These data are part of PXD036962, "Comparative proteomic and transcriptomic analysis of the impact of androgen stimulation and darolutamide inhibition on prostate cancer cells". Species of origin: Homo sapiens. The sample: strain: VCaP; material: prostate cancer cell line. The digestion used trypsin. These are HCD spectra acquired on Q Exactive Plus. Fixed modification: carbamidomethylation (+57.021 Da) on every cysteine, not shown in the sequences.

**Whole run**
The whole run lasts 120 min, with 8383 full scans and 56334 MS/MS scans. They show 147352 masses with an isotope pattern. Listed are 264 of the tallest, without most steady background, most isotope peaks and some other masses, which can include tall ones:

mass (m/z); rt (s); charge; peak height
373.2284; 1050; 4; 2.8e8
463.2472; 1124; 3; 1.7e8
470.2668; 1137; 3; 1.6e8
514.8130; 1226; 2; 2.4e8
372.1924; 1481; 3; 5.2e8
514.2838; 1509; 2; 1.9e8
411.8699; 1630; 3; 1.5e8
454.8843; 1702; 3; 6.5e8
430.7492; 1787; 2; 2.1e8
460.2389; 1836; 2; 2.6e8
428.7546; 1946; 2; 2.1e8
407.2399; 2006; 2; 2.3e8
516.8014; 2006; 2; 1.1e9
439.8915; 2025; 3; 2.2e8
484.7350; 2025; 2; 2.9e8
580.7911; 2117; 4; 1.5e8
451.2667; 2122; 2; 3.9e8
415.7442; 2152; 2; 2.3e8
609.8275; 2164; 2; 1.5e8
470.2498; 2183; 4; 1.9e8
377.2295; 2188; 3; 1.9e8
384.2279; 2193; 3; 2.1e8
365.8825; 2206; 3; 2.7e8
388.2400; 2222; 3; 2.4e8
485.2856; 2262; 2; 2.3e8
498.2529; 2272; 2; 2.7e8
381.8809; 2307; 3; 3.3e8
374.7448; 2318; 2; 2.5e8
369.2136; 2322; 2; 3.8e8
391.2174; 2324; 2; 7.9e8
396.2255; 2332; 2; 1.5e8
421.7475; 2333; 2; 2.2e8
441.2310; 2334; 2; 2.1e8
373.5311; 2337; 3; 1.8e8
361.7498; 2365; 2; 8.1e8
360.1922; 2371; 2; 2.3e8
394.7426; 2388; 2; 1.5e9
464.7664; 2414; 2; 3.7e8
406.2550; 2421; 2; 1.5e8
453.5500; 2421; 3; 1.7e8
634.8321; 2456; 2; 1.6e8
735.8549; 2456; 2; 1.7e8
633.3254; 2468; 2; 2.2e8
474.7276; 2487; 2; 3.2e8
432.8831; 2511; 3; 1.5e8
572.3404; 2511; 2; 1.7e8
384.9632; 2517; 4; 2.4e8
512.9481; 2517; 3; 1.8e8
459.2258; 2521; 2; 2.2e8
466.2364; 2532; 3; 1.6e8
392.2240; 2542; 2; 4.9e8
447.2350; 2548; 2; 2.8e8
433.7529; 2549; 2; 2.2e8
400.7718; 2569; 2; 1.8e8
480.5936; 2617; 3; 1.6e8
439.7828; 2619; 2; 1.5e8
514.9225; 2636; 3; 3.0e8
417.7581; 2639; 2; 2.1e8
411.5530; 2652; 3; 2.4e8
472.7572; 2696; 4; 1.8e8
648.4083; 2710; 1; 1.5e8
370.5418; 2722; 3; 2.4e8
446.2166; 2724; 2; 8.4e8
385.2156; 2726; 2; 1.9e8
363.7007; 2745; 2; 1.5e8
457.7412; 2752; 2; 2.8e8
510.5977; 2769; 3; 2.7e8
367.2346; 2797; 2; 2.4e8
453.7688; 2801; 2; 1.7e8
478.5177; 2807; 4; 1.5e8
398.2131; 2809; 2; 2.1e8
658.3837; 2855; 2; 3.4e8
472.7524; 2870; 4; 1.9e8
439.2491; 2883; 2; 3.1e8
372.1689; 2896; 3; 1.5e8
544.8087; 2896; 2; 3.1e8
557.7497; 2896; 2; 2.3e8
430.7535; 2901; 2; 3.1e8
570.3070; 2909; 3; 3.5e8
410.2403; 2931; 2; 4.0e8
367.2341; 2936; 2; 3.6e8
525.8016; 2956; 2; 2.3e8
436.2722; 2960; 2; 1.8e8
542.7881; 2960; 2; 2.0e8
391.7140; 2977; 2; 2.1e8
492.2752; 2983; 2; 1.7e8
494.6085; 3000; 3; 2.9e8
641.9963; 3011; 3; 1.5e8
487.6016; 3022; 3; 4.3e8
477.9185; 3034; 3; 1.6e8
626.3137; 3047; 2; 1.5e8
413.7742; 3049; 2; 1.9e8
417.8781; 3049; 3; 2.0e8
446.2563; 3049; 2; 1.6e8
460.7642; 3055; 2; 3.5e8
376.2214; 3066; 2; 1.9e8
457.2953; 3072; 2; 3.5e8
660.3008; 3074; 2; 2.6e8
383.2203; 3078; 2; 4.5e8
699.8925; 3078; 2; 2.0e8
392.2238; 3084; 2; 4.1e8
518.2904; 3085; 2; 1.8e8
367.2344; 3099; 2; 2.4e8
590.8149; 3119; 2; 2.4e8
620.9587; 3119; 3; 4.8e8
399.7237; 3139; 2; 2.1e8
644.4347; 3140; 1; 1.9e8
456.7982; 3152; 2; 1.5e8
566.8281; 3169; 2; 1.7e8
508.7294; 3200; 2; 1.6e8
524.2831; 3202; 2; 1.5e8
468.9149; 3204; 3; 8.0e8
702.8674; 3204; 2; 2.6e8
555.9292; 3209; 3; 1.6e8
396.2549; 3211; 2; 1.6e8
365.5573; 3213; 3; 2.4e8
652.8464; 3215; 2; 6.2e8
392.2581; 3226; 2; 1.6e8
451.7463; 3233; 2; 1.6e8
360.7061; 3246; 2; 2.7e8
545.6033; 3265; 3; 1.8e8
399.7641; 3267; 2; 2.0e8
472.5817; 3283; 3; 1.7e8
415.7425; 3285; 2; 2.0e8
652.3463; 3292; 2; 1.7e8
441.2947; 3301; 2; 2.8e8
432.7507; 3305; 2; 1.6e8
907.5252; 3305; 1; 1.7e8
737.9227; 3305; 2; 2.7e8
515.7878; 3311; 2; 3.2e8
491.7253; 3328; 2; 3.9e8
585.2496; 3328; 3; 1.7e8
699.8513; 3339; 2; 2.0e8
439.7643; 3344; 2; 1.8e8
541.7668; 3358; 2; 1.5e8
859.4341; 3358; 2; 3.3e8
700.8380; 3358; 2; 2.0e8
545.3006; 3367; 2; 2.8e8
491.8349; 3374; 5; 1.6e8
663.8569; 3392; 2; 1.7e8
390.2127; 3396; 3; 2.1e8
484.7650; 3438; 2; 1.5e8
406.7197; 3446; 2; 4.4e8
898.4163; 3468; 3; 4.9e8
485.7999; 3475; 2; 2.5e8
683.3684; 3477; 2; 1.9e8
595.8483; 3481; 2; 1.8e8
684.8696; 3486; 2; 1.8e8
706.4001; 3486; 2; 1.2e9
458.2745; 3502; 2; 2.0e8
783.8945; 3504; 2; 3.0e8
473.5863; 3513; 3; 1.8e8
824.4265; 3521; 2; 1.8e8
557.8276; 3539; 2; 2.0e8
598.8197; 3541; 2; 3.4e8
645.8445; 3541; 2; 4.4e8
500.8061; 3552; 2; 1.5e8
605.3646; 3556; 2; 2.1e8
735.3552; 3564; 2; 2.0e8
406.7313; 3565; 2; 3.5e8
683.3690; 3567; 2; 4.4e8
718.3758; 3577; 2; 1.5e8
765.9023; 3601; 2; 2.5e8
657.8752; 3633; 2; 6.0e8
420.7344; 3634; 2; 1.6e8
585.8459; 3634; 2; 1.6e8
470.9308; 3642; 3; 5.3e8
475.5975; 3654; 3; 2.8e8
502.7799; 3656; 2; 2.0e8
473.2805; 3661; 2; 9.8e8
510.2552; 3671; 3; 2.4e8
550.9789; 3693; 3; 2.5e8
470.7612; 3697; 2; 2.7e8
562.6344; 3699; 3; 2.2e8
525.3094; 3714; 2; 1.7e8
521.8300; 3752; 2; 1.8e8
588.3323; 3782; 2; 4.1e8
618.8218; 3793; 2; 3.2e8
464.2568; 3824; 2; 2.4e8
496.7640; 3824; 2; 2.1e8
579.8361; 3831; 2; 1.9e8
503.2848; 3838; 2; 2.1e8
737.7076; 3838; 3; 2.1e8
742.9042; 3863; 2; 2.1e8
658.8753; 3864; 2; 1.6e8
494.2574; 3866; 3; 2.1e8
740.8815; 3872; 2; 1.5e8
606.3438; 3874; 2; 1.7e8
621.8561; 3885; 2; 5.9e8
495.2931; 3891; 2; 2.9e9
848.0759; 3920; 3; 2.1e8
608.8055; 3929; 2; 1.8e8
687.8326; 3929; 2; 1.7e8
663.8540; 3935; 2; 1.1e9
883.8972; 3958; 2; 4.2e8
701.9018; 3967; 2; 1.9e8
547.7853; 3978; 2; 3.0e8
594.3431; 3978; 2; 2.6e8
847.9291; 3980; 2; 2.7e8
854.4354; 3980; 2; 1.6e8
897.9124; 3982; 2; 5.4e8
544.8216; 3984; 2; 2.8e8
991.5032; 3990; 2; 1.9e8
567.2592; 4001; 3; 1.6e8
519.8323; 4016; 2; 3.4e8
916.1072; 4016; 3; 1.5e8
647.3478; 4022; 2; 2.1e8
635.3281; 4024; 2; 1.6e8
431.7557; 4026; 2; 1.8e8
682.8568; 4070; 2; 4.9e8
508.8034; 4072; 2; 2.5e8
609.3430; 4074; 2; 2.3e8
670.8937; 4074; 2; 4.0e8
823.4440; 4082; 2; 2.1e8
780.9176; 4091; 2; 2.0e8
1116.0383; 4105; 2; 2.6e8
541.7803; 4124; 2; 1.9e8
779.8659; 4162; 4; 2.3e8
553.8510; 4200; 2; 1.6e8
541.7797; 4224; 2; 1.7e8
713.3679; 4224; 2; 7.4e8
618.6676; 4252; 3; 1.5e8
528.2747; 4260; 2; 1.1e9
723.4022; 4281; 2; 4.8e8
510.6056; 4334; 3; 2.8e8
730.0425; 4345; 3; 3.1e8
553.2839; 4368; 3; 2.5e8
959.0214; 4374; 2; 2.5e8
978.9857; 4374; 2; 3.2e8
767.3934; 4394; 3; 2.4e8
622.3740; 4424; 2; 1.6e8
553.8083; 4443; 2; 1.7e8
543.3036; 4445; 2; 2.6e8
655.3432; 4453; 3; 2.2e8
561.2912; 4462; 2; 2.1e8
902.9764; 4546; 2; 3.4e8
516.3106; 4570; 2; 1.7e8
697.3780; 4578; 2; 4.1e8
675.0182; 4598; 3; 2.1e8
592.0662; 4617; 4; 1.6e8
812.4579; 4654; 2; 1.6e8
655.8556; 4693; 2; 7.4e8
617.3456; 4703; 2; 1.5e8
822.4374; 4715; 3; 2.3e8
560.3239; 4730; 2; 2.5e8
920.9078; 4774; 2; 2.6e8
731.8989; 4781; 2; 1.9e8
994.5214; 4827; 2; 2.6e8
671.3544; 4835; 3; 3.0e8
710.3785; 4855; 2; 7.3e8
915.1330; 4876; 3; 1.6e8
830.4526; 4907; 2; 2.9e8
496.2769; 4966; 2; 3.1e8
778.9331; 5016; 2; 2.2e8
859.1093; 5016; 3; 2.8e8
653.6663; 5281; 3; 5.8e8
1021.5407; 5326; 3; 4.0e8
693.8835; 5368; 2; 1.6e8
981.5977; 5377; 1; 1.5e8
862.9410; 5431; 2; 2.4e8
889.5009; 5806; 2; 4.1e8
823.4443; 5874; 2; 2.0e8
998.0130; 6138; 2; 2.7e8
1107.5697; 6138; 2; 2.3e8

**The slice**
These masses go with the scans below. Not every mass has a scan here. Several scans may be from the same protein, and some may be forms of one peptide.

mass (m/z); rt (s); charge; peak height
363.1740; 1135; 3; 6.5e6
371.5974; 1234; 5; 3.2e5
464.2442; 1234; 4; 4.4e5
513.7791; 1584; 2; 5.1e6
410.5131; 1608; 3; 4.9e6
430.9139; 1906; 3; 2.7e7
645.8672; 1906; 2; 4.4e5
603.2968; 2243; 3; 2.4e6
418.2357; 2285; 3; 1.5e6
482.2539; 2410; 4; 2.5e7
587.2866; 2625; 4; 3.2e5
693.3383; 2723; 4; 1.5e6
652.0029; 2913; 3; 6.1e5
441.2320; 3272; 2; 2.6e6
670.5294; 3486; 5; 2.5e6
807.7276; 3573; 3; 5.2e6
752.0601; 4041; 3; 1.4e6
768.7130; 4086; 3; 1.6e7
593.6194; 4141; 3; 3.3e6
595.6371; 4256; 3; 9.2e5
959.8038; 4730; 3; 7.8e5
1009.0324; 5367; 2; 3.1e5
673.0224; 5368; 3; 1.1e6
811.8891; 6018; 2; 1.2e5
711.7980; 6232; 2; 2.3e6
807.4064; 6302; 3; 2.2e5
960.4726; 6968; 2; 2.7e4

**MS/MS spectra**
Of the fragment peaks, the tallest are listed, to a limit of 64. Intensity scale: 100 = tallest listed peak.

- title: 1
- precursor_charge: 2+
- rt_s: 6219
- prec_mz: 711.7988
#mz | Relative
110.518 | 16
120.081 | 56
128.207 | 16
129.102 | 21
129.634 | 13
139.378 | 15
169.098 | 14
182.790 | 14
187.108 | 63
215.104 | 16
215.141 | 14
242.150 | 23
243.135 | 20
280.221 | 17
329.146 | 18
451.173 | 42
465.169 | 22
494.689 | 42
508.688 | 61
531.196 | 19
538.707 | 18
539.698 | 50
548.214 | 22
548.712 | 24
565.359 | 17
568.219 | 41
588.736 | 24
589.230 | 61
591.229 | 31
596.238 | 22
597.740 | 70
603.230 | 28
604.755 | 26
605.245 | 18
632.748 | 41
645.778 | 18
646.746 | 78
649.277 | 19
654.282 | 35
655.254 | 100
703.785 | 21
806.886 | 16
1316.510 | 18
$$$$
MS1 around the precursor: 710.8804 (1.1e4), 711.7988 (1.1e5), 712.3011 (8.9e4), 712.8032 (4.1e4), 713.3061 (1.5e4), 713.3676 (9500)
Matched peaks: y4 568.22 | b5 596.24
Assignment: GYYDPKEM[Oxidation]MDR selected as M+2
Est. probability: 15%
Not ruled out: GYYDPKEMM[Oxidation]DR selected as M+2, 15%

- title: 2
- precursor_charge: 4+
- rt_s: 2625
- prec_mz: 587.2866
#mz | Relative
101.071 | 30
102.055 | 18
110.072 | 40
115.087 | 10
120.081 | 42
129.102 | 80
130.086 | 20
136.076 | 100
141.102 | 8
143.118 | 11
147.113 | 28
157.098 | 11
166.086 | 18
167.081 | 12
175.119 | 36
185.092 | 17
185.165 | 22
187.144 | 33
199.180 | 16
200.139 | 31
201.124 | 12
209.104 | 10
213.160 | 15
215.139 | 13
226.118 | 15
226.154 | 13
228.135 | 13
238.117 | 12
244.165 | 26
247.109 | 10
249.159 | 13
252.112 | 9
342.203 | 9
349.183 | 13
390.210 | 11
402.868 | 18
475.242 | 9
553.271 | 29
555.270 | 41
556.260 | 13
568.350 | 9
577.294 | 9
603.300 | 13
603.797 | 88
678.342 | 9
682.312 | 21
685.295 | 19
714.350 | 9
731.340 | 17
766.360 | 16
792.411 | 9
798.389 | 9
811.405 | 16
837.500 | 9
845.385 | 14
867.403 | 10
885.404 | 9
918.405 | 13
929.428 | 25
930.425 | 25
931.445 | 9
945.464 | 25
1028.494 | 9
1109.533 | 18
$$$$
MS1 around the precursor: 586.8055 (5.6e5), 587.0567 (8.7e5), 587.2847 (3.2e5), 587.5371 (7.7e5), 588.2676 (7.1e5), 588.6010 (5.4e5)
Matched peaks: y1 +R 175.12 | y3 +SS 349.18 | y5 +LD 577.29 | y6 +H 714.35 | y7 +P 811.41 | y11 1109.53 | y11²⁺ 555.27 | y12²⁺ +P 603.80 | y12³⁺ 402.87 | b2 +AH 209.10 | b5 +SLM[Oxidation] 556.26 | b6 +E 685.30 | b7 +L 798.39 | b8 +S 885.40 | y16-NH3²⁺ 766.36 | b8-H2O 867.40 | imm(E) 102.06 | imm(H) 110.07
Assignment: AHSLM[Oxidation]ELSPSAPPGGSPHLDSSR
Est. probability: 99%
Likely co-fragmented peptide: VM[Oxidation]QQNLVYYQYHR (3+), giving b2 247.11 | y3 475.24 | y4 603.30 | y6 929.43 | y7 1028.49

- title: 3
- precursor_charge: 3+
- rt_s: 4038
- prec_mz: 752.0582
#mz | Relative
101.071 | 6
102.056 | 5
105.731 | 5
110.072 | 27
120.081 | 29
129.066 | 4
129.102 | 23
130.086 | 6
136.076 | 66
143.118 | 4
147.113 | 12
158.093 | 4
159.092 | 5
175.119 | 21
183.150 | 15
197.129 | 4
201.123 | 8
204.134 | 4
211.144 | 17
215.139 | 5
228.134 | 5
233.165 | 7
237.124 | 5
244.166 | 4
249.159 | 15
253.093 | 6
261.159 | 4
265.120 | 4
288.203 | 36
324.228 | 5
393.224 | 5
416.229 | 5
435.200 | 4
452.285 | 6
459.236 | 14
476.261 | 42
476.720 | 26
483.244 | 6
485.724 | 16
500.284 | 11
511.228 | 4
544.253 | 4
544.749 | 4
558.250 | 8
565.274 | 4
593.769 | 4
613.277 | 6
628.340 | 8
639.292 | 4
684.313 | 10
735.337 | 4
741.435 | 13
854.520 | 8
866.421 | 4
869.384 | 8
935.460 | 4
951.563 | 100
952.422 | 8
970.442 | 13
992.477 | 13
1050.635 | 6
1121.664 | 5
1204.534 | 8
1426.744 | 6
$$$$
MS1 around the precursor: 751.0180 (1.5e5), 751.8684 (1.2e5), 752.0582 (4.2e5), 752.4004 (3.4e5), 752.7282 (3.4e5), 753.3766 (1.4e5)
Matched peaks: y1 +R 175.12 | y2 +L 288.20 | y4 +PD 500.28 | y5 +Q 628.34 | y6 +I 741.44 | y7 +L 854.52 | y8 +P 951.56 | y9 +V 1050.64 | y10 +A 1121.66 | b5 613.28 | b6 +A 684.31 | b8 +GQ 869.38 | b8²⁺ 435.20 | b9 +T 970.44 | b9²⁺ 485.72 | b11 +YA 1204.53 | y1-NH3 158.09 | b9-H2O 952.42 | b9-H2O²⁺ 476.72 | b10-H2O²⁺ 558.25 | b11-H2O²⁺ 593.77 | int. AG 129.07 | int. PL-CO 183.15 | int. VP 197.13 | int. SL 201.12 | int. PL 211.14 | int. TY-CO 237.12 | int. TY 265.12 | int. PLI 324.23 | int. PLIQ 452.29 | imm(Q) 101.07 | imm(H) 110.07 | imm(Y) 136.08
Assignment: M[Oxidation]QHSLAGQTYAVPLIQPDLR
Est. probability: 99%

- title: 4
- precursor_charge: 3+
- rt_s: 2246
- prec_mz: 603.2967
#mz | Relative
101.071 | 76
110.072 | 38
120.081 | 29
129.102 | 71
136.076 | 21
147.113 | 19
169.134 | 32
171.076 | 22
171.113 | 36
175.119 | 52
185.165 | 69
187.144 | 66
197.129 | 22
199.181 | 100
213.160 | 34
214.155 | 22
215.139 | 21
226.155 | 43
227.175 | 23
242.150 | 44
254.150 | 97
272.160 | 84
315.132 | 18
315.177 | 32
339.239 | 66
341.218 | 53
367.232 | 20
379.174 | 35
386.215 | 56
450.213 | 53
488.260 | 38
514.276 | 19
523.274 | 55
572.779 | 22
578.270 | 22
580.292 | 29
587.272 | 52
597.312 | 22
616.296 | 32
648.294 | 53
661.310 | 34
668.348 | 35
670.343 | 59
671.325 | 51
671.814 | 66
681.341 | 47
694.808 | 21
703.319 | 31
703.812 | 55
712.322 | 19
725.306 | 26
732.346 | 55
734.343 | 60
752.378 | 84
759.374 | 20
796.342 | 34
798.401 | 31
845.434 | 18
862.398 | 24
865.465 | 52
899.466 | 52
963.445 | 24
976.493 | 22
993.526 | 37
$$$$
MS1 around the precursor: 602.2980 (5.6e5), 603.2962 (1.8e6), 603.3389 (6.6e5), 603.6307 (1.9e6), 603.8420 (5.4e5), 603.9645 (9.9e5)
Matched peaks: y1 +R 175.12 | y3 +GM[Oxidation] 379.17 | y4 +A 450.21 | y5 +H 587.27 | y6 +F 734.34 | y7 +Q 862.40 | y8 +T 963.45 | y12²⁺ 648.29 | y13²⁺ +Q 712.32 | b2 +LG 171.11 | b3 +T 272.16 | b9 845.43 | y3-CH4SO 315.18 | y4-CH4SO 386.22 | y5-CH4SO 523.27 | y6-CH4SO 670.34 | y7-CH4SO 798.40 | y12-CH4SO²⁺ 616.30 | y13-H2O²⁺ 703.32 | y13-NH3²⁺ 703.81 | b3-H2O 254.15 | b4-H2O 367.23 | b13-NH3²⁺ 671.33 | imm(Q) 101.07 | imm(H) 110.07 | imm(F) 120.08
Assignment: LGTIQSGSTTQFHAGM[Oxidation]R
Est. probability: 99%

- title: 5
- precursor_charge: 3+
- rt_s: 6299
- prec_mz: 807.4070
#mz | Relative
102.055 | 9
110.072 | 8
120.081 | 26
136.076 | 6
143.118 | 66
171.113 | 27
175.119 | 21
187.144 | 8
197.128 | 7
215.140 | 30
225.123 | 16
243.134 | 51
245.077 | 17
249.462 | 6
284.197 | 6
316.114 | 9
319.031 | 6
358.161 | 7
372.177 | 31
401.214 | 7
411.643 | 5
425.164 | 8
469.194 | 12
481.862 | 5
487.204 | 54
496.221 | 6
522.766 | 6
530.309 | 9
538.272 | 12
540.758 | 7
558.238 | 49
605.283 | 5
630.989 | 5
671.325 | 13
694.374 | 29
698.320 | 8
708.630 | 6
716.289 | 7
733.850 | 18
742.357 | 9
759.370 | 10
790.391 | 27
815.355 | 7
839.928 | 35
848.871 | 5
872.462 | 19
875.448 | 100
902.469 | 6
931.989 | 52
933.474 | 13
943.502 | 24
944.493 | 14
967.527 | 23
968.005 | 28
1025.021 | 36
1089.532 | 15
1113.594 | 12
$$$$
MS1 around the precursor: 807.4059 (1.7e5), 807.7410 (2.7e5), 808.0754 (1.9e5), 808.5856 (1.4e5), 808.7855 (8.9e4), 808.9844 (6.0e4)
Matched peaks: y1 +R 175.12 | y3 +PE 401.21 | y4 +H 538.27 | y5 +R 694.37 | y9²⁺ 540.76 | y10²⁺ +E 605.28 | y13²⁺ +SVA 733.85 | y14²⁺ +L 790.39 | y15²⁺ +V 839.93 | y16²⁺ +A 875.45 | y17²⁺ +I 931.99 | y19²⁺ +DA 1025.02 | y20²⁺ +E 1089.53 | b2 +[Formyl]-TI 243.13 | b3 +E 372.18 | b4 +D 487.20 | b5 +A 558.24 | b6 +I 671.33 | b7 +A 742.36 | b2-H2O 225.12 | b4-H2O 469.19 | a1 102.06 | a2 215.14 | int. AV-CO 143.12 | int. AV 171.11 | int. ED 245.08 | int. IAV 284.20 | int. EDA 316.11 | int. IED 358.16 | imm(H) 110.07
Assignment: [Formyl]-TIEDAIAVLSVAEEAADRHPER
Est. probability: 90%

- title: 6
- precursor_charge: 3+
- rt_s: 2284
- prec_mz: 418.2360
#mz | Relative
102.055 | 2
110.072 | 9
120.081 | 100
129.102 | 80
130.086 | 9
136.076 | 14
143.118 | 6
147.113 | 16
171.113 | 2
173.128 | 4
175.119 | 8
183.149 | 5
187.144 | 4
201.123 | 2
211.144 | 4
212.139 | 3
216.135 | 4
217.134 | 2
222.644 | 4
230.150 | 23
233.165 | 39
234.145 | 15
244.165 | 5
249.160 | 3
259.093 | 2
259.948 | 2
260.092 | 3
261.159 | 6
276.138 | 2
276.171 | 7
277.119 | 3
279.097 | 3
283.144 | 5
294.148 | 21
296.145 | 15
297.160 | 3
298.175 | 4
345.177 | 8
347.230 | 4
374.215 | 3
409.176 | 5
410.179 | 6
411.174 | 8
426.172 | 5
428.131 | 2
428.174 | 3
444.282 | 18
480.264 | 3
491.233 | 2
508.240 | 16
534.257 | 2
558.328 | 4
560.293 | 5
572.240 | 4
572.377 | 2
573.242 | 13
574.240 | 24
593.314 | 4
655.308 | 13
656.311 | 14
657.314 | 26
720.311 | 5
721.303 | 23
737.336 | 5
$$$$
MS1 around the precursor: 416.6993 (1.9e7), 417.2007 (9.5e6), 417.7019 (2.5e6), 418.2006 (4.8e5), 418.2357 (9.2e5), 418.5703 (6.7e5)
Matched peaks: y1 +K 147.11 | y2 +S 234.15 | y3 +L 347.23 | y4 +P 444.28 | y4²⁺ 222.64 | y5 +K 572.38 | b2 +FK 276.17 | b4 +EE 534.26 | y1-H2O 129.10 | y1-NH3 130.09 | y2-H2O 216.14 | y8-H2O²⁺ 480.26 | int. PLS 298.18 | imm(E) 102.06 | imm(F) 120.08
Assignment: FKEEFKPLSK
Est. probability: 99%

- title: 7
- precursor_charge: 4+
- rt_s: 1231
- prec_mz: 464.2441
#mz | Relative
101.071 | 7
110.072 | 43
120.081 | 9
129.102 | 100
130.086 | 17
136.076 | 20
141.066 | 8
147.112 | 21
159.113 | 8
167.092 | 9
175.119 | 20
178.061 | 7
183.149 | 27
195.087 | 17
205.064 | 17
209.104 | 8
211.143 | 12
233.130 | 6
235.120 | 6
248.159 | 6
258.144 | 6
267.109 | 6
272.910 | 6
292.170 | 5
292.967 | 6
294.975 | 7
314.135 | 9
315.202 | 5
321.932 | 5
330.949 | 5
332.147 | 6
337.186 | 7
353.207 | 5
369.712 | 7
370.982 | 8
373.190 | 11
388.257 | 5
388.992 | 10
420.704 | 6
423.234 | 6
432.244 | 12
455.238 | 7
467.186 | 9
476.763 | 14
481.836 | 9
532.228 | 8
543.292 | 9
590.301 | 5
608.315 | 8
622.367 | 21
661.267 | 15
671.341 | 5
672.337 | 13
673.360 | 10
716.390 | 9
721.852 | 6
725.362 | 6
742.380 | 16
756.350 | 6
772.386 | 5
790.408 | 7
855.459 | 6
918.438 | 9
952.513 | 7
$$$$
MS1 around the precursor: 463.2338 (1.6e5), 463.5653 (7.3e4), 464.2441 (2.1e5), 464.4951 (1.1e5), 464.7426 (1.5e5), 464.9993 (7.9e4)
Matched peaks: y1 +K 147.11 | y2 +T 248.16 | y5 +SHA 543.29 | y6 +Q 671.34 | y7 +A 742.38 | y8 +L 855.46 | y9 +P 952.51 | y9²⁺ 476.76 | b2 +GH 195.09 | b3 +H 332.15 | b5 +EA 532.23 | b6 +E 661.27 | y1-H2O 129.10 | y1-NH3 130.09 | y7-NH3 725.36 | b3-H2O 314.14 | b7-H2O 756.35 | a2 167.09 | int. HEAE 467.19 | imm(Q) 101.07 | imm(H) 110.07
Assignment: GHHEAEIKPLAQSHATK
Est. probability: 85%
Not ruled out: GHHEAELKPLAQSHATK, 15%

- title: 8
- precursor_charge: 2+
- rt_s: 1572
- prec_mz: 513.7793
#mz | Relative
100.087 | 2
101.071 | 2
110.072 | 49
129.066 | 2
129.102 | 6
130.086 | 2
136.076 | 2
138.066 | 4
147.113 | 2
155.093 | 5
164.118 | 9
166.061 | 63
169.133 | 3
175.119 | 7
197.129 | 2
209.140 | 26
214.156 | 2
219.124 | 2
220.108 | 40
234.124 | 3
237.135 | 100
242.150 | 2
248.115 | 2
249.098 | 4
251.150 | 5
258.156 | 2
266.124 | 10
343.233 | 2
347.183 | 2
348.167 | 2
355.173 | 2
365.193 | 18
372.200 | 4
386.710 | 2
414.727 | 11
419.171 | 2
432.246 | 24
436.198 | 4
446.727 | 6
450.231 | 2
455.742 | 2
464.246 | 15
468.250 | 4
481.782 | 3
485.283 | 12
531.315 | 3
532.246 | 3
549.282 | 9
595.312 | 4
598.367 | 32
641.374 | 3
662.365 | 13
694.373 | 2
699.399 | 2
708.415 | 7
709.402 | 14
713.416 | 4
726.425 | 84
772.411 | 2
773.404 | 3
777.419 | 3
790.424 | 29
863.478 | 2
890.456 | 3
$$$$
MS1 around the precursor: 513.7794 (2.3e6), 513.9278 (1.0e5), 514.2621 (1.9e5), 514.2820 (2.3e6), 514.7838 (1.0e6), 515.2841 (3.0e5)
Matched peaks: y1 +R 175.12 | y3 +NM[Oxidation] 436.20 | y4 +L 549.28 | y5 +I 662.37 | y6 +Q 790.42 | y7²⁺ +H 464.25 | b2 +VH 237.14 | b3 +Q 365.19 | y2-CH4SO 258.16 | y3-CH4SO 372.20 | y3-NH3 419.17 | y4-CH4SO 485.28 | y5-CH4SO 598.37 | y6-CH4SO 726.43 | y6-NH3 773.40 | y7-CH4SO²⁺ 432.25 | b2-H2O 219.12 | b3-H2O 347.18 | b3-NH3 348.17 | a2 209.14 | parent-CH4SO²⁺ 481.78 | int. QI-CO 214.16 | int. QI 242.15 | int. HQ 266.12 | imm(Q) 101.07 | imm(H) 110.07
Assignment: VHQILNM[Oxidation]R
Est. probability: 99%

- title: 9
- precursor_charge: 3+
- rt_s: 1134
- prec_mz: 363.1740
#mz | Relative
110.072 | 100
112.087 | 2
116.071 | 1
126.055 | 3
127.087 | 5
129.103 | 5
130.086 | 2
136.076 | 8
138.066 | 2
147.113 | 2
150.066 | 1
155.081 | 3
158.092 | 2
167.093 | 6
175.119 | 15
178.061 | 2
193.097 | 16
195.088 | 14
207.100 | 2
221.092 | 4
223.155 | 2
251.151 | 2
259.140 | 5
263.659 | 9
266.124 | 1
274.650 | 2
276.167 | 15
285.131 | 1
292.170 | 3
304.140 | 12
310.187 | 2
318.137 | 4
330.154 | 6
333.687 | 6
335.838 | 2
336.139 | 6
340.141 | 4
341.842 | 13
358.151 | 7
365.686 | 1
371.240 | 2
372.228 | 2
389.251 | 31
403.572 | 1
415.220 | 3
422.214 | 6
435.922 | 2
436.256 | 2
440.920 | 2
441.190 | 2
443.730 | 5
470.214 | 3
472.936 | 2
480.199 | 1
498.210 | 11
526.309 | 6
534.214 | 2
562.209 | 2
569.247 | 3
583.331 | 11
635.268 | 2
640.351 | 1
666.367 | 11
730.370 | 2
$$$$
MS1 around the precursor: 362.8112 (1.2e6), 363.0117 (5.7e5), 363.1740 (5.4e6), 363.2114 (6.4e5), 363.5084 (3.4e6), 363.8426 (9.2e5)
Matched peaks: y1 +R 175.12 | y2 +T 276.17 | y3 +L 389.25 | y4 +H 526.31 | y4²⁺ 263.66 | y5 +G 583.33 | y5²⁺ 292.17 | y6 +M[Oxidation] 730.37 | y6²⁺ 365.69 | b2 +HG 195.09 | b3 +Y 358.15 | b5 +M[Oxidation]G 562.21 | y1-NH3 158.09 | y2-NH3 259.14 | y3-H2O 371.24 | y3-NH3 372.23 | y6-CH4SO 666.37 | y6-CH4SO²⁺ 333.69 | b3-H2O 340.14 | b4-CH4SO 441.19 | b5-CH4SO 498.21 | b6-CH4SO 635.27 | a2 167.09 | a3 330.15 | a5 534.21 | parent-CH4SO³⁺ 341.84 | int. GY-CO 193.10 | int. GY 221.09 | int. HL-CO 223.16 | int. HL 251.15 | imm(H) 110.07 | imm(R-NH3) 112.09 | imm(Y) 136.08
Assignment: HGYM[Oxidation]GHLTR
Est. probability: 99%

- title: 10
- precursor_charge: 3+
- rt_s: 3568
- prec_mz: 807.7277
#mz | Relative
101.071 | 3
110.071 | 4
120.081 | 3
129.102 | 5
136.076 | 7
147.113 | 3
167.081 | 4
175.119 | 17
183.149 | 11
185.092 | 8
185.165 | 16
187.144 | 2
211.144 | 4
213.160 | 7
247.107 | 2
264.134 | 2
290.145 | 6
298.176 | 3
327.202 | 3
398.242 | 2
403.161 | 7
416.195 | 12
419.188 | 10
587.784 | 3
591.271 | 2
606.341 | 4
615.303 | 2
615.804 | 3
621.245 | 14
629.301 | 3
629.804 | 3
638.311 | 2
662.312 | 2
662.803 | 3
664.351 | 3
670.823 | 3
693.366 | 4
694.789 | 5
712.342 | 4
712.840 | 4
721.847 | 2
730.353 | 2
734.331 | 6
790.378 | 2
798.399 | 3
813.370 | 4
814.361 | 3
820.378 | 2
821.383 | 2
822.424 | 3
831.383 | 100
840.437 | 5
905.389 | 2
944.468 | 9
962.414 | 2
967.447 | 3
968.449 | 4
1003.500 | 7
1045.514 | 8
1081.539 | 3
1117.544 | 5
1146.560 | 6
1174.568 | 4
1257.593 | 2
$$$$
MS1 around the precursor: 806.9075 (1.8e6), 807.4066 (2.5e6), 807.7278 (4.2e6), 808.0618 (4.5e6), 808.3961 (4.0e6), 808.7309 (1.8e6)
Matched peaks: y1 +R 175.12 | y2 +D 290.15 | y3 +E 419.19 | y5 +SD 621.25 | y6 +I 734.33 | y7 +P 831.38 | y7²⁺ 416.20 | y8 +L 944.47 | y9 +T 1045.51 | y10 +T 1146.56 | b2 +VI 213.16 | b3 +N 327.20 | b4 +A 398.24 | b6 +AH 606.34 | b7 +S 693.37 | b8 +F 840.44 | b9 +Y 1003.50 | b10 +N 1117.54 | b11 +G 1174.57 | b11²⁺ 587.78 | b12²⁺ +T 638.31 | y7-H2O 813.37 | y7-NH3 814.36 | y11-H2O²⁺ 615.30 | b8-H2O 822.42 | b12-H2O 1257.59 | b12-H2O²⁺ 629.30 | b14-H2O²⁺ 730.35 | a2 185.17 | int. LP-CO 183.15 | int. LP 211.14 | int. PIS 298.18 | imm(H) 110.07 | imm(F) 120.08 | imm(Y) 136.08 | y11-H2O²⁺ isotope 615.80 | b12-H2O²⁺ isotope 629.80
Assignment: VINAAHSFYNGTTTLPISDEDR
Est. probability: 99%

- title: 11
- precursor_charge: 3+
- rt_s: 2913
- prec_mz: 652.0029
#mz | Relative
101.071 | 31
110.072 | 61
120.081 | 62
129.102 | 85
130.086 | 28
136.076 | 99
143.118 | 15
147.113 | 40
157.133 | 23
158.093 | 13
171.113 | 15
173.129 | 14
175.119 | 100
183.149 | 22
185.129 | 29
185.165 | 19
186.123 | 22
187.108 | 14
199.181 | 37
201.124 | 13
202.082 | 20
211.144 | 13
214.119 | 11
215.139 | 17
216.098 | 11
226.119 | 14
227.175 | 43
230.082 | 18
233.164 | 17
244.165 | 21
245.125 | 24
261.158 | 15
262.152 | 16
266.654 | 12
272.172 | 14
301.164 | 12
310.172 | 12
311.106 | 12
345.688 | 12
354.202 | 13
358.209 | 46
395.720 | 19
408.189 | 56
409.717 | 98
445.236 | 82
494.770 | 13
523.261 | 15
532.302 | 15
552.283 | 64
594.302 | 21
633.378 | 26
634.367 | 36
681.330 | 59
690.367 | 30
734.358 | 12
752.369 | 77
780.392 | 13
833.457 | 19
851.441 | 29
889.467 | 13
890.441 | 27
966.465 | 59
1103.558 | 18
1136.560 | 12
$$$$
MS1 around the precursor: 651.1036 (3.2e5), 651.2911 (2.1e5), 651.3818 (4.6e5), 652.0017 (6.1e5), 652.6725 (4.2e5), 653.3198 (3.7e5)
Matched peaks: y1 +R 175.12 | y4 +SNF 523.26 | y5 +A 594.30 | y6 +S 681.33 | y7 +A 752.37 | y8 +V 851.44 | y9 +D 966.47 | y11 +AV 1136.56 | y15²⁺ 780.39 | b4 532.30 | b4²⁺ 266.65 | b5²⁺ +S 310.17 | b6 +A 690.37 | b6²⁺ 345.69 | b7²⁺ +Q 409.72 | b8 +A 889.47 | b8²⁺ 445.24 | b9²⁺ +V 494.77 | b10 +D 1103.56 | b10²⁺ 552.28 | b17²⁺ 890.44 | y1-NH3 158.09 | y7-H2O 734.36 | b5-H2O²⁺ 301.16 | int. AV-CO 143.12 | int. AV 171.11 | int. PL-CO 183.15 | int. SN 202.08 | int. PL 211.14 | imm(Q) 101.07 | imm(H) 110.07 | imm(F) 120.08
Assignment: [Formyl]-RPLHSAQAVDVASASNFR
Est. probability: 80%

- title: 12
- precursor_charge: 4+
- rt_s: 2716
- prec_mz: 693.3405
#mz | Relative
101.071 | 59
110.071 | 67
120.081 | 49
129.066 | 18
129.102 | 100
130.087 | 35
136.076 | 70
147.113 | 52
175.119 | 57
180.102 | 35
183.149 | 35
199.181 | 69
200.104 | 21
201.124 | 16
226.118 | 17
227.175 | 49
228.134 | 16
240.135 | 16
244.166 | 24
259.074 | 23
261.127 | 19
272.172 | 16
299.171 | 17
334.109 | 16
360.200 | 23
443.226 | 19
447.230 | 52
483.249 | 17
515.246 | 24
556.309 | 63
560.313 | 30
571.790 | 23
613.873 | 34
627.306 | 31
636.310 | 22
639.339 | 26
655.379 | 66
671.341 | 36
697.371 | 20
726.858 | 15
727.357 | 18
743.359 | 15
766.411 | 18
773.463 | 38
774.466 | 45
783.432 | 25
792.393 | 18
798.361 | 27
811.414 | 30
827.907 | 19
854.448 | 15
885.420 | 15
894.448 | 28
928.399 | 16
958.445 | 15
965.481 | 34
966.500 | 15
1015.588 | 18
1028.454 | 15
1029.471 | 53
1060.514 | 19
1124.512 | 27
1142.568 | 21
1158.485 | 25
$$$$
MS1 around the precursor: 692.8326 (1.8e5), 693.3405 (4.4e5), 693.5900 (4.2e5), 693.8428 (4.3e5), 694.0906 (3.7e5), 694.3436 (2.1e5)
Matched peaks: y1 +R 175.12 | y3 +GQ 360.20 | y4 +S 447.23 | y5 +L 560.31 | y6 +H 697.37 | y7 +N 811.41 | y8 +M[Oxidation] 958.45 | y9 +A 1029.47 | y9²⁺ 515.25 | y10 +L 1142.57 | y10²⁺ 571.79 | y12²⁺ +AQ 671.34 | y14²⁺ +NQ 792.39 | y15²⁺ +A 827.91 | y16²⁺ +D 885.42 | b4 443.23 | b5 +L 556.31 | b6 +V 655.38 | b7 +Q 783.43 | y8-CH4SO 894.45 | y9-CH4SO²⁺ 483.25 | y11-NH3²⁺ 627.31 | y12-CH4SO²⁺ 639.34 | y13-NH3²⁺ 726.86 | b2-H2O 240.14 | b7-NH3 766.41 | int. NAL 299.17 | int. M[Oxidation]AD 334.11 | imm(Q) 101.07 | imm(H) 110.07 | y13-NH3²⁺ isotope 727.36
Assignment: KENALVQM[Oxidation]ADANQAQLAM[Oxidation]NHLSGQR
Est. probability: 99%

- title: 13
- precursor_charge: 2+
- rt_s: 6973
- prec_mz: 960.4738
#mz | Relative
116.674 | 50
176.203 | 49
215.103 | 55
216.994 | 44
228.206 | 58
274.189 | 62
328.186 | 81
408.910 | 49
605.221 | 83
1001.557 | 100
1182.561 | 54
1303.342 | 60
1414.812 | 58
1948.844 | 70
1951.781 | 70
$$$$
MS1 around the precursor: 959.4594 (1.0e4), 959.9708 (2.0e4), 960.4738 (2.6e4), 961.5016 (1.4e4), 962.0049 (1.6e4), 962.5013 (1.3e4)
Matched peaks: nothing assigned
Assignment: no reliable match

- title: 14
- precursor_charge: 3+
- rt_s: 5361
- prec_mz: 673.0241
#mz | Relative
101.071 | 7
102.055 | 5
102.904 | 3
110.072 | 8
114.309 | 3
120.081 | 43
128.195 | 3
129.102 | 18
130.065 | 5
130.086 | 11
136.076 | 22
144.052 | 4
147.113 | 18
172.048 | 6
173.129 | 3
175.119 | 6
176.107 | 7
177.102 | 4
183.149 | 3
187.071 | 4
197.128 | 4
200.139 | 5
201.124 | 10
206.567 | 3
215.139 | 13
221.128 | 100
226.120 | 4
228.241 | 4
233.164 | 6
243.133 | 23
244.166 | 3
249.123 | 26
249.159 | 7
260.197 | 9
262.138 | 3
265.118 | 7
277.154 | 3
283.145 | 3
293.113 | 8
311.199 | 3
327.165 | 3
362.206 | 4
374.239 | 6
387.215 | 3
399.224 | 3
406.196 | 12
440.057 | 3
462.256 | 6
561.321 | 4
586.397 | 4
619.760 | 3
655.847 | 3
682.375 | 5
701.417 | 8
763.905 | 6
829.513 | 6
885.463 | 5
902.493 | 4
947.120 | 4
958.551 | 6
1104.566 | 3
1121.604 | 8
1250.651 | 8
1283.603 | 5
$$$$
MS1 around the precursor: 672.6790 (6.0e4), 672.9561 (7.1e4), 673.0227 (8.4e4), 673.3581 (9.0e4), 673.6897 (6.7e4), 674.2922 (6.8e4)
Matched peaks: y1 +K 147.11 | y2 +I 260.20 | y3 +N 374.24 | y4²⁺ +L 244.17 | y5 +V 586.40 | y6 +D 701.42 | y7 +K 829.51 | y8 +E 958.55 | y9 +Y 1121.60 | y9²⁺ 561.32 | y10 +E 1250.65 | y11²⁺ +L 682.38 | y12²⁺ +Y 763.91 | b2 +TF 249.12 | b3 +L 362.21 | y1-H2O 129.10 | y1-NH3 130.09 | a2 221.13 | int. LE-CO 215.14 | int. LE 243.13 | int. YL-CO 249.16 | int. EY-CO 265.12 | int. YL 277.15 | int. EY 293.11 | int. LEY 406.20 | imm(E) 102.06 | imm(F) 120.08 | imm(Y) 136.08
Assignment: TFLEYLEYEKDVLNIK
Est. probability: 99%

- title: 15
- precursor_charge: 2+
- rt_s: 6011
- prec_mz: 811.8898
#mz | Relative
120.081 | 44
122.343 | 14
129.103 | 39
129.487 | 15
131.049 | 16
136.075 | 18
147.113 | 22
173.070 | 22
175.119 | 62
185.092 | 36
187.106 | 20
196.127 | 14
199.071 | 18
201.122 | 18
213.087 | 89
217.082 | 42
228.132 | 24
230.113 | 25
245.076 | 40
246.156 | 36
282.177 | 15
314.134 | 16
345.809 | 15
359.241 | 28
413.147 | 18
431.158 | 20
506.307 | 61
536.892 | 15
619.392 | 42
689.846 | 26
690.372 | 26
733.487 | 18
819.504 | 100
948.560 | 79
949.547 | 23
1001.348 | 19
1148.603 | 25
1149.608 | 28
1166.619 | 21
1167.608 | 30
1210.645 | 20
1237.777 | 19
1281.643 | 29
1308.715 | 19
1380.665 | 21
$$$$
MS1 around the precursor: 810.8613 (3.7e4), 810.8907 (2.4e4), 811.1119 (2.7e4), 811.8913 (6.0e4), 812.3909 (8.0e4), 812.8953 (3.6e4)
Matched peaks: y1 +R 175.12 | y2 +A 246.16 | y3 +L 359.24 | y4 +F 506.31 | y5 +I 619.39 | y7 +SL 819.50 | y8 +E 948.56 | y9 +W[Dioxidation] 1166.62 | y10 +D 1281.64 | y11²⁺ +P 689.85 | b2 +DE 245.08 | y9-H2O 1148.60 | y9-NH3 1149.61 | a2 217.08 | a3 314.13 | int. PD-CO 185.09 | int. SL 201.12 | int. PD 213.09 | int. PDW[Dioxidation] 431.16 | imm(F) 120.08
Assignment: DEPDW[Dioxidation]ESLIFLAR
Est. probability: 90%

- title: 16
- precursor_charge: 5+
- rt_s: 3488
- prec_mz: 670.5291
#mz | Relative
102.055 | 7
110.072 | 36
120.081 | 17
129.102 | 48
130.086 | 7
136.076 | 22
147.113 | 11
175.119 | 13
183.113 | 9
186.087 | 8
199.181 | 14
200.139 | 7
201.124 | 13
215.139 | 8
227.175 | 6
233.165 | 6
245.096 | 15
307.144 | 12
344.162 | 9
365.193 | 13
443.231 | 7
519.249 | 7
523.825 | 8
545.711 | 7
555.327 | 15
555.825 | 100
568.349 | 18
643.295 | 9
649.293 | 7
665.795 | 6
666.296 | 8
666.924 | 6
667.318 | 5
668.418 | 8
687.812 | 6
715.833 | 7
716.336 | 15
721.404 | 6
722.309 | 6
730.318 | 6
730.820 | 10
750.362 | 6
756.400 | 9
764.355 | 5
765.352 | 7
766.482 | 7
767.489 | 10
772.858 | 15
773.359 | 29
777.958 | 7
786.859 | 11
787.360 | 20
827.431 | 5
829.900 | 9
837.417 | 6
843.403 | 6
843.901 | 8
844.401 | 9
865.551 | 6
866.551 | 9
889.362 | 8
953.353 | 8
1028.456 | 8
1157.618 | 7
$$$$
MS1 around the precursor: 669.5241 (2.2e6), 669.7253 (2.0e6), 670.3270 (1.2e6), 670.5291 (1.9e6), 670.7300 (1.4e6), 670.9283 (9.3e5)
Matched peaks: y1 +R 175.12 | y4 +QSE 519.25 | y8 953.35 | y9²⁺ +H 545.71 | b2 +KA 200.14 | b6 643.30 | b7 +L 756.40 | b8 +A 827.43 | y8-CH4SO 889.36 | b2-NH3 183.11 | parent-NH3⁵⁺ 666.92 | imm(E) 102.06 | imm(H) 110.07
Assignment: KANAEELANNLKQEGHNLGLLHGDM[Oxidation]DQSER selected as M+1
Est. probability: 80%

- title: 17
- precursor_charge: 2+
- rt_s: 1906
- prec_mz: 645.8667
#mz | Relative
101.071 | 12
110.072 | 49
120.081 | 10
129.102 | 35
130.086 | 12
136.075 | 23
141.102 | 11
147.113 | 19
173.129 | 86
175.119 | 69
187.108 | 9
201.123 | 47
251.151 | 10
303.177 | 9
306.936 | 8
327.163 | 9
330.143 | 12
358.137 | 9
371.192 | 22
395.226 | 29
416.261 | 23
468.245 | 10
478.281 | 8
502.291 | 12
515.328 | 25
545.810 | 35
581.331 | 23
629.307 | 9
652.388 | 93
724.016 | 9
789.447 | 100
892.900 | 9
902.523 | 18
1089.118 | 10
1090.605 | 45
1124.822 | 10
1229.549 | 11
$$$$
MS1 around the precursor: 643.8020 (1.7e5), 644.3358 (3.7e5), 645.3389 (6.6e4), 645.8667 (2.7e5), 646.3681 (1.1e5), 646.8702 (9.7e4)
Matched peaks: y1 +R 175.12 | y2 +Q 303.18 | y3 +L 416.26 | y4 +V 515.33 | y5 +H 652.39 | y6 +H 789.45 | y6²⁺ 395.23 | y7 +L 902.52 | y9 +ST 1090.61 | y9²⁺ 545.81 | b2 +TV 201.12 | b5 +STL 502.29 | b4-H2O 371.19 | a2 173.13 | int. VS 187.11 | int. LH 251.15 | imm(Q) 101.07 | imm(H) 110.07
Assignment: TVSTLHHVLQR
Est. probability: 99%

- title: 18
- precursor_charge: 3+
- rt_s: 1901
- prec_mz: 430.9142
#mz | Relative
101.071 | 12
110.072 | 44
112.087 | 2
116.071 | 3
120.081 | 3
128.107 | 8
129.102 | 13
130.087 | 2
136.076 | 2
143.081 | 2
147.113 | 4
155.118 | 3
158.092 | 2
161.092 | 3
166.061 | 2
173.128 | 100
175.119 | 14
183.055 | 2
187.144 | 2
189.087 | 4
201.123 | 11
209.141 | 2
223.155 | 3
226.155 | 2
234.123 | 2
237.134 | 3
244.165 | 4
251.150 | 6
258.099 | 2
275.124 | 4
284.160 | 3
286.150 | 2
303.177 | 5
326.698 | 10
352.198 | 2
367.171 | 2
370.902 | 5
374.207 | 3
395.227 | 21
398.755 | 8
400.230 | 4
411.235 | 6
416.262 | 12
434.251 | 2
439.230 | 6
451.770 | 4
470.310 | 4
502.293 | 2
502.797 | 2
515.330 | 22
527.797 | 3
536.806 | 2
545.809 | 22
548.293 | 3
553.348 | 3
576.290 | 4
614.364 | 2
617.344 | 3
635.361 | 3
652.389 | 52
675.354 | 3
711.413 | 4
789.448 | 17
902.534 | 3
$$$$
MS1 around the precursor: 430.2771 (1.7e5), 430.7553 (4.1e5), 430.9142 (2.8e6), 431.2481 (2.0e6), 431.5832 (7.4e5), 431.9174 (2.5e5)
The same neutral mass as scan 17, at another charge and at about the same time. Shared peaks include scan 17's y2, y3, y4, y5, y6, y6²⁺, y7 and y9²⁺.
Matched peaks: y1 +R 175.12 | y2 +Q 303.18 | y3 +L 416.26 | y4 +V 515.33 | y5 +H 652.39 | y5²⁺ 326.70 | y6 +H 789.45 | y6²⁺ 395.23 | y7 +L 902.53 | y7²⁺ 451.77 | y9²⁺ +ST 545.81 | b2 +TV 201.12 | y1-NH3 158.09 | y2-NH3 286.15 | y5-NH3 635.36 | y9-H2O²⁺ 536.81 | a2 173.13 | int. ST-CO 161.09 | int. ST 189.09 | int. HV-CO 209.14 | int. LH-CO 223.16 | int. HV 237.13 | int. LH 251.15 | int. HH 275.12 | int. TLH 352.20 | int. STLH 439.23 | imm(Q) 101.07 | imm(H) 110.07 | imm(R-NH3) 112.09
Assignment: TVSTLHHVLQR
Est. probability: 99%

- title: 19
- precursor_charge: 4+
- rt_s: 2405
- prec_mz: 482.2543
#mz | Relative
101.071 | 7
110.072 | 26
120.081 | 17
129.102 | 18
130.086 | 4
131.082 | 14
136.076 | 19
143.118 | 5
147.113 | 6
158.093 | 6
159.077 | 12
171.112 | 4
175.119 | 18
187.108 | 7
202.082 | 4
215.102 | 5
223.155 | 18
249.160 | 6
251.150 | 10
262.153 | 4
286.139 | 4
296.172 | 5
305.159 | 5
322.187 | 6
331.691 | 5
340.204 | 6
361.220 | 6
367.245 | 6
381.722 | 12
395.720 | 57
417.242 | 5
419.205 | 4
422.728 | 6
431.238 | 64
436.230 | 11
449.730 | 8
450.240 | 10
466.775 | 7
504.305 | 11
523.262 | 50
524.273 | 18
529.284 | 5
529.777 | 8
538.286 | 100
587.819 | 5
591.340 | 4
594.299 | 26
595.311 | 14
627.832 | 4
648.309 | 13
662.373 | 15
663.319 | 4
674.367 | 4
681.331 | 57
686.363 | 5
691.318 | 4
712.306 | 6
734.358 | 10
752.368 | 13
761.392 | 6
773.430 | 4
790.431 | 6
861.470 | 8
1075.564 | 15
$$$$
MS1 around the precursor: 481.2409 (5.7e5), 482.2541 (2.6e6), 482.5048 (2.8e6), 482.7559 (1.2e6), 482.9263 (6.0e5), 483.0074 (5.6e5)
Matched peaks: y1 +R 175.12 | y2 +F 322.19 | y3 +N 436.23 | y4 +S 523.26 | y5 +A 594.30 | y6 +S 681.33 | y7 +A 752.37 | b3 +RPL 367.25 | b4 +H 504.31 | b5 +S 591.34 | b5²⁺ 296.17 | b6 +A 662.37 | b6²⁺ 331.69 | b7 +Q 790.43 | b7²⁺ 395.72 | b8 +A 861.47 | b8²⁺ 431.24 | b10 +VD 1075.56 | b10²⁺ 538.29 | b11²⁺ +V 587.82 | y1-NH3 158.09 | y2-NH3 305.16 | y3-NH3 419.21 | y6-H2O 663.32 | y7-H2O 734.36 | b8-NH3²⁺ 422.73 | b10-H2O²⁺ 529.28 | b10-NH3²⁺ 529.78 | int. SA-CO 131.08 | int. AV-CO 143.12 | int. SA 159.08 | int. AV 171.11 | int. VD-CO 187.11 | int. SN 202.08 | int. VD 215.10 | int. LH-CO 223.16 | int. LH 251.15 | int. AVD 286.14 | imm(Q) 101.07 | imm(H) 110.07 | imm(F) 120.08
Assignment: RPLHSAQAVDVASASNFR
Est. probability: 99%

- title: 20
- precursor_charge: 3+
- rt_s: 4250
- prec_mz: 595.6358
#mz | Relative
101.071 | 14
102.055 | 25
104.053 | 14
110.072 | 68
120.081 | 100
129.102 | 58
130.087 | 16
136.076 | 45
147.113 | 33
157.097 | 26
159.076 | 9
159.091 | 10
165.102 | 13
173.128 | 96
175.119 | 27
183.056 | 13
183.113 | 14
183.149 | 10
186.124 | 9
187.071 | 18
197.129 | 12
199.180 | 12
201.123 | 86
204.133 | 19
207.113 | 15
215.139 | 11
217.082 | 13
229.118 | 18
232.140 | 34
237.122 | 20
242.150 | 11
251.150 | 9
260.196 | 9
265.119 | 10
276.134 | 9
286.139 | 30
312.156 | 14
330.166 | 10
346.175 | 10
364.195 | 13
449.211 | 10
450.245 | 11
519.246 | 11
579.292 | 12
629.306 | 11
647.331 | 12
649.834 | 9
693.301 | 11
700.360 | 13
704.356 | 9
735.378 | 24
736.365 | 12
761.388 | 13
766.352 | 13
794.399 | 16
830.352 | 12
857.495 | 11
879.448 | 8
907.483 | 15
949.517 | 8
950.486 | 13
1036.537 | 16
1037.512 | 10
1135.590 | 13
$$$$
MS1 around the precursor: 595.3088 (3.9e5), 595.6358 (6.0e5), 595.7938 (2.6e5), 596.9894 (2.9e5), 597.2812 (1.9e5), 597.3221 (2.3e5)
Matched peaks: y1 +R 175.12 | y2 +G 232.14 | y6 693.30 | y7 +H 830.35 | b2 +SL 201.12 | y8-CH4SO 879.45 | y9-CH4SO 950.49 | b2-H2O 183.11 | a2 173.13 | int. LSE-H2O 312.16 | int. LSE 330.17 | int. QALH 450.25 | imm(Q) 101.07 | imm(E) 102.06 | imm(M) 104.05 | imm(H) 110.07
Assignment: SLLSEIQALHAQM[Oxidation]N[Deamidated]GR
Est. probability: 60%

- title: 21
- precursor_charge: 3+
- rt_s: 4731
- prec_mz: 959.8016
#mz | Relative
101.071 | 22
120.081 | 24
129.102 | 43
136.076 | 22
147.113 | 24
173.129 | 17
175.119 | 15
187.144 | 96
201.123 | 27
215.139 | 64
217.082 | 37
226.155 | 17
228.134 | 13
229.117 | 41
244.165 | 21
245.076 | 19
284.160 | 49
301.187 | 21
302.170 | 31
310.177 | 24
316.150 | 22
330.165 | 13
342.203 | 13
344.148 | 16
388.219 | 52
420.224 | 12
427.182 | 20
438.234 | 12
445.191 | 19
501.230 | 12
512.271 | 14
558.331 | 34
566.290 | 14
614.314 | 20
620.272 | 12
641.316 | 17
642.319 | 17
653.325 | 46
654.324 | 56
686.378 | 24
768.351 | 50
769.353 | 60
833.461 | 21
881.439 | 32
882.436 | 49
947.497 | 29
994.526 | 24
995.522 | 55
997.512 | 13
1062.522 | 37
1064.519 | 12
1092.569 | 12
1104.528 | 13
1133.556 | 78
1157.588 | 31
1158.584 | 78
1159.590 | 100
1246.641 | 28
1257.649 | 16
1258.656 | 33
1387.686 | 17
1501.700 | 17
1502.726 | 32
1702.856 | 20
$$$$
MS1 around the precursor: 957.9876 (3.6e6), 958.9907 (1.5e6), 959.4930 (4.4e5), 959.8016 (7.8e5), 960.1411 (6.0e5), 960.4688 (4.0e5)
Matched peaks: y1 +K 147.11 | y2 +P 244.17 | y3 +G 301.19 | y4 +S 388.22 | y7 +QGI 686.38 | y9 +NF 947.50 | y10 +D 1062.52 | y11 +A 1133.56 | y12 +I 1246.64 | b2 +TD 217.08 | b3 +L 330.17 | y1-H2O 129.10 | y2-H2O 226.16 | y3-NH3 284.16 | b4-NH3 427.18 | b6-H2O 653.33 | a3 302.17 | int. KEDQ 501.23 | imm(Q) 101.07 | imm(F) 120.08
Assignment: TDLNNLEM[Oxidation]AIKEDQIADNFQGISGPK
Est. probability: 99%

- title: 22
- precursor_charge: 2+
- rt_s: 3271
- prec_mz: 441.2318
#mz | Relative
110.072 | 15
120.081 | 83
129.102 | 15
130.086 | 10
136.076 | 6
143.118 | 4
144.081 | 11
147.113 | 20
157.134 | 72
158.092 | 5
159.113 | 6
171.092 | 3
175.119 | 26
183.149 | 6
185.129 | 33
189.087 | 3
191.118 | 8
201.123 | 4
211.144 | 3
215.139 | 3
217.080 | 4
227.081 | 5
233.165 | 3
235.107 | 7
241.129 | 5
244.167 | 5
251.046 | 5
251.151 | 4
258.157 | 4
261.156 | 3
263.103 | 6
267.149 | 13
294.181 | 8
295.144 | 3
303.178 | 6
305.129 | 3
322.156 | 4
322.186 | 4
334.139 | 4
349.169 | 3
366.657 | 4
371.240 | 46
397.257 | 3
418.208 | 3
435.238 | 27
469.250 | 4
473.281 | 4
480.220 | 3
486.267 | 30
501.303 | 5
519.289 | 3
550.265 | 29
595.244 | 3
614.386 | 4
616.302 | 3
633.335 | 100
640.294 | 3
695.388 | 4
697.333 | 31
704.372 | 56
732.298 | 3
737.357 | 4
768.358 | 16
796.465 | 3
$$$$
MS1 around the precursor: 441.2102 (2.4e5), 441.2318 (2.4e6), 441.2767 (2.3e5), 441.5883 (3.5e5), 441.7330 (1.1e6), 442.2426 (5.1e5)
Matched peaks: y1 +R 175.12 | y2 +M[Oxidation] 322.16 | y3 +I 435.24 | y4 +D 550.27 | y5 +F 697.33 | y5²⁺ 349.17 | b2 +LA 185.13 | y1-NH3 158.09 | y2-CH4SO 258.16 | y2-NH3 305.13 | y3-CH4SO 371.24 | y3-NH3 418.21 | y4-CH4SO 486.27 | y5-CH4SO 633.34 | y6-CH4SO 704.37 | a2 157.13 | int. FD-CO 235.11 | int. FD 263.10 | int. AFD 334.14 | imm(F) 120.08
Assignment: LAFDIM[Oxidation]R
Est. probability: 99%

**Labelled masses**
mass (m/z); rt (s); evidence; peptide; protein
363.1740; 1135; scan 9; HGYM[Oxidation]GHLTR; PPP6R3
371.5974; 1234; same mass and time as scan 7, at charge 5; GHHEAEIKPLAQSHATK; MB
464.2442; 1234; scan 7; GHHEAEIKPLAQSHATK; MB
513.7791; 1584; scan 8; VHQILNM[Oxidation]R; CTNNBL1
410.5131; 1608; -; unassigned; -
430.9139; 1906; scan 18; TVSTLHHVLQR; PDXK
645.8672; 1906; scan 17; TVSTLHHVLQR; PDXK
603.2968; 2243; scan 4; LGTIQSGSTTQFHAGM[Oxidation]R; AKAP9
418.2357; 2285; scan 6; FKEEFKPLSK; AKAP9
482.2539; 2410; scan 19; RPLHSAQAVDVASASNFR; RNPEP
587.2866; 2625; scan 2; AHSLM[Oxidation]ELSPSAPPGGSPHLDSSR; STIM1
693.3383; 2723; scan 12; KENALVQM[Oxidation]ADANQAQLAM[Oxidation]NHLSGQR; PTBP3
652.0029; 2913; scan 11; [Formyl]-RPLHSAQAVDVASASNFR (uncertain); RNPEP, if the peptide is right
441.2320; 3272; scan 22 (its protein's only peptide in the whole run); LAFDIM[Oxidation]R; SMYD3 (rests on one peptide)
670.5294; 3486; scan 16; KANAEELANNLKQEGHNLGLLHGDM[Oxidation]DQSER selected as M+1 (uncertain); DDX42, if the peptide is right
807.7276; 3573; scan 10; VINAAHSFYNGTTTLPISDEDR; GMPS
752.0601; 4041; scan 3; M[Oxidation]QHSLAGQTYAVPLIQPDLR; WASH2P (or a close relative)
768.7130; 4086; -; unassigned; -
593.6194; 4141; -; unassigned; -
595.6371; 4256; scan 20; SLLSEIQALHAQM[Oxidation]N[Deamidated]GR (uncertain); AKAP9, if the peptide is right
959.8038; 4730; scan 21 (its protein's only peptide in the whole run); TDLNNLEM[Oxidation]AIKEDQIADNFQGISGPK; OXR1 (rests on one peptide)
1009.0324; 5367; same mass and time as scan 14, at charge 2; TFLEYLEYEKDVLNIK; RAB3GAP2
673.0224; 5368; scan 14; TFLEYLEYEKDVLNIK; RAB3GAP2
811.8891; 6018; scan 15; DEPDW[Dioxidation]ESLIFLAR; GMPS
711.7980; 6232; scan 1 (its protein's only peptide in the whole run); GYYDPKEM[Oxidation]MDR selected as M+2 (only a guess); PIEZO1, if the peptide is right (rests on one peptide)
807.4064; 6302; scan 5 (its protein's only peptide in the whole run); [Formyl]-TIEDAIAVLSVAEEAADRHPER; CCDC124 (rests on one peptide)
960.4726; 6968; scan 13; unassigned; -

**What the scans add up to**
- Scans 4 and 6: 2 peptides of A-kinase anchor protein 9 (AKAP9, Q99996). These scans cover residues 1510-1519 and 3890-3906 of its 3907 residues. Scan 20 may belong here too.
- Scans 10 and 15: 2 peptides of GMP synthase [glutamine-hydrolyzing] (GMPS, P49915). These scans cover residues 296-317 and 536-548 of its 693 residues.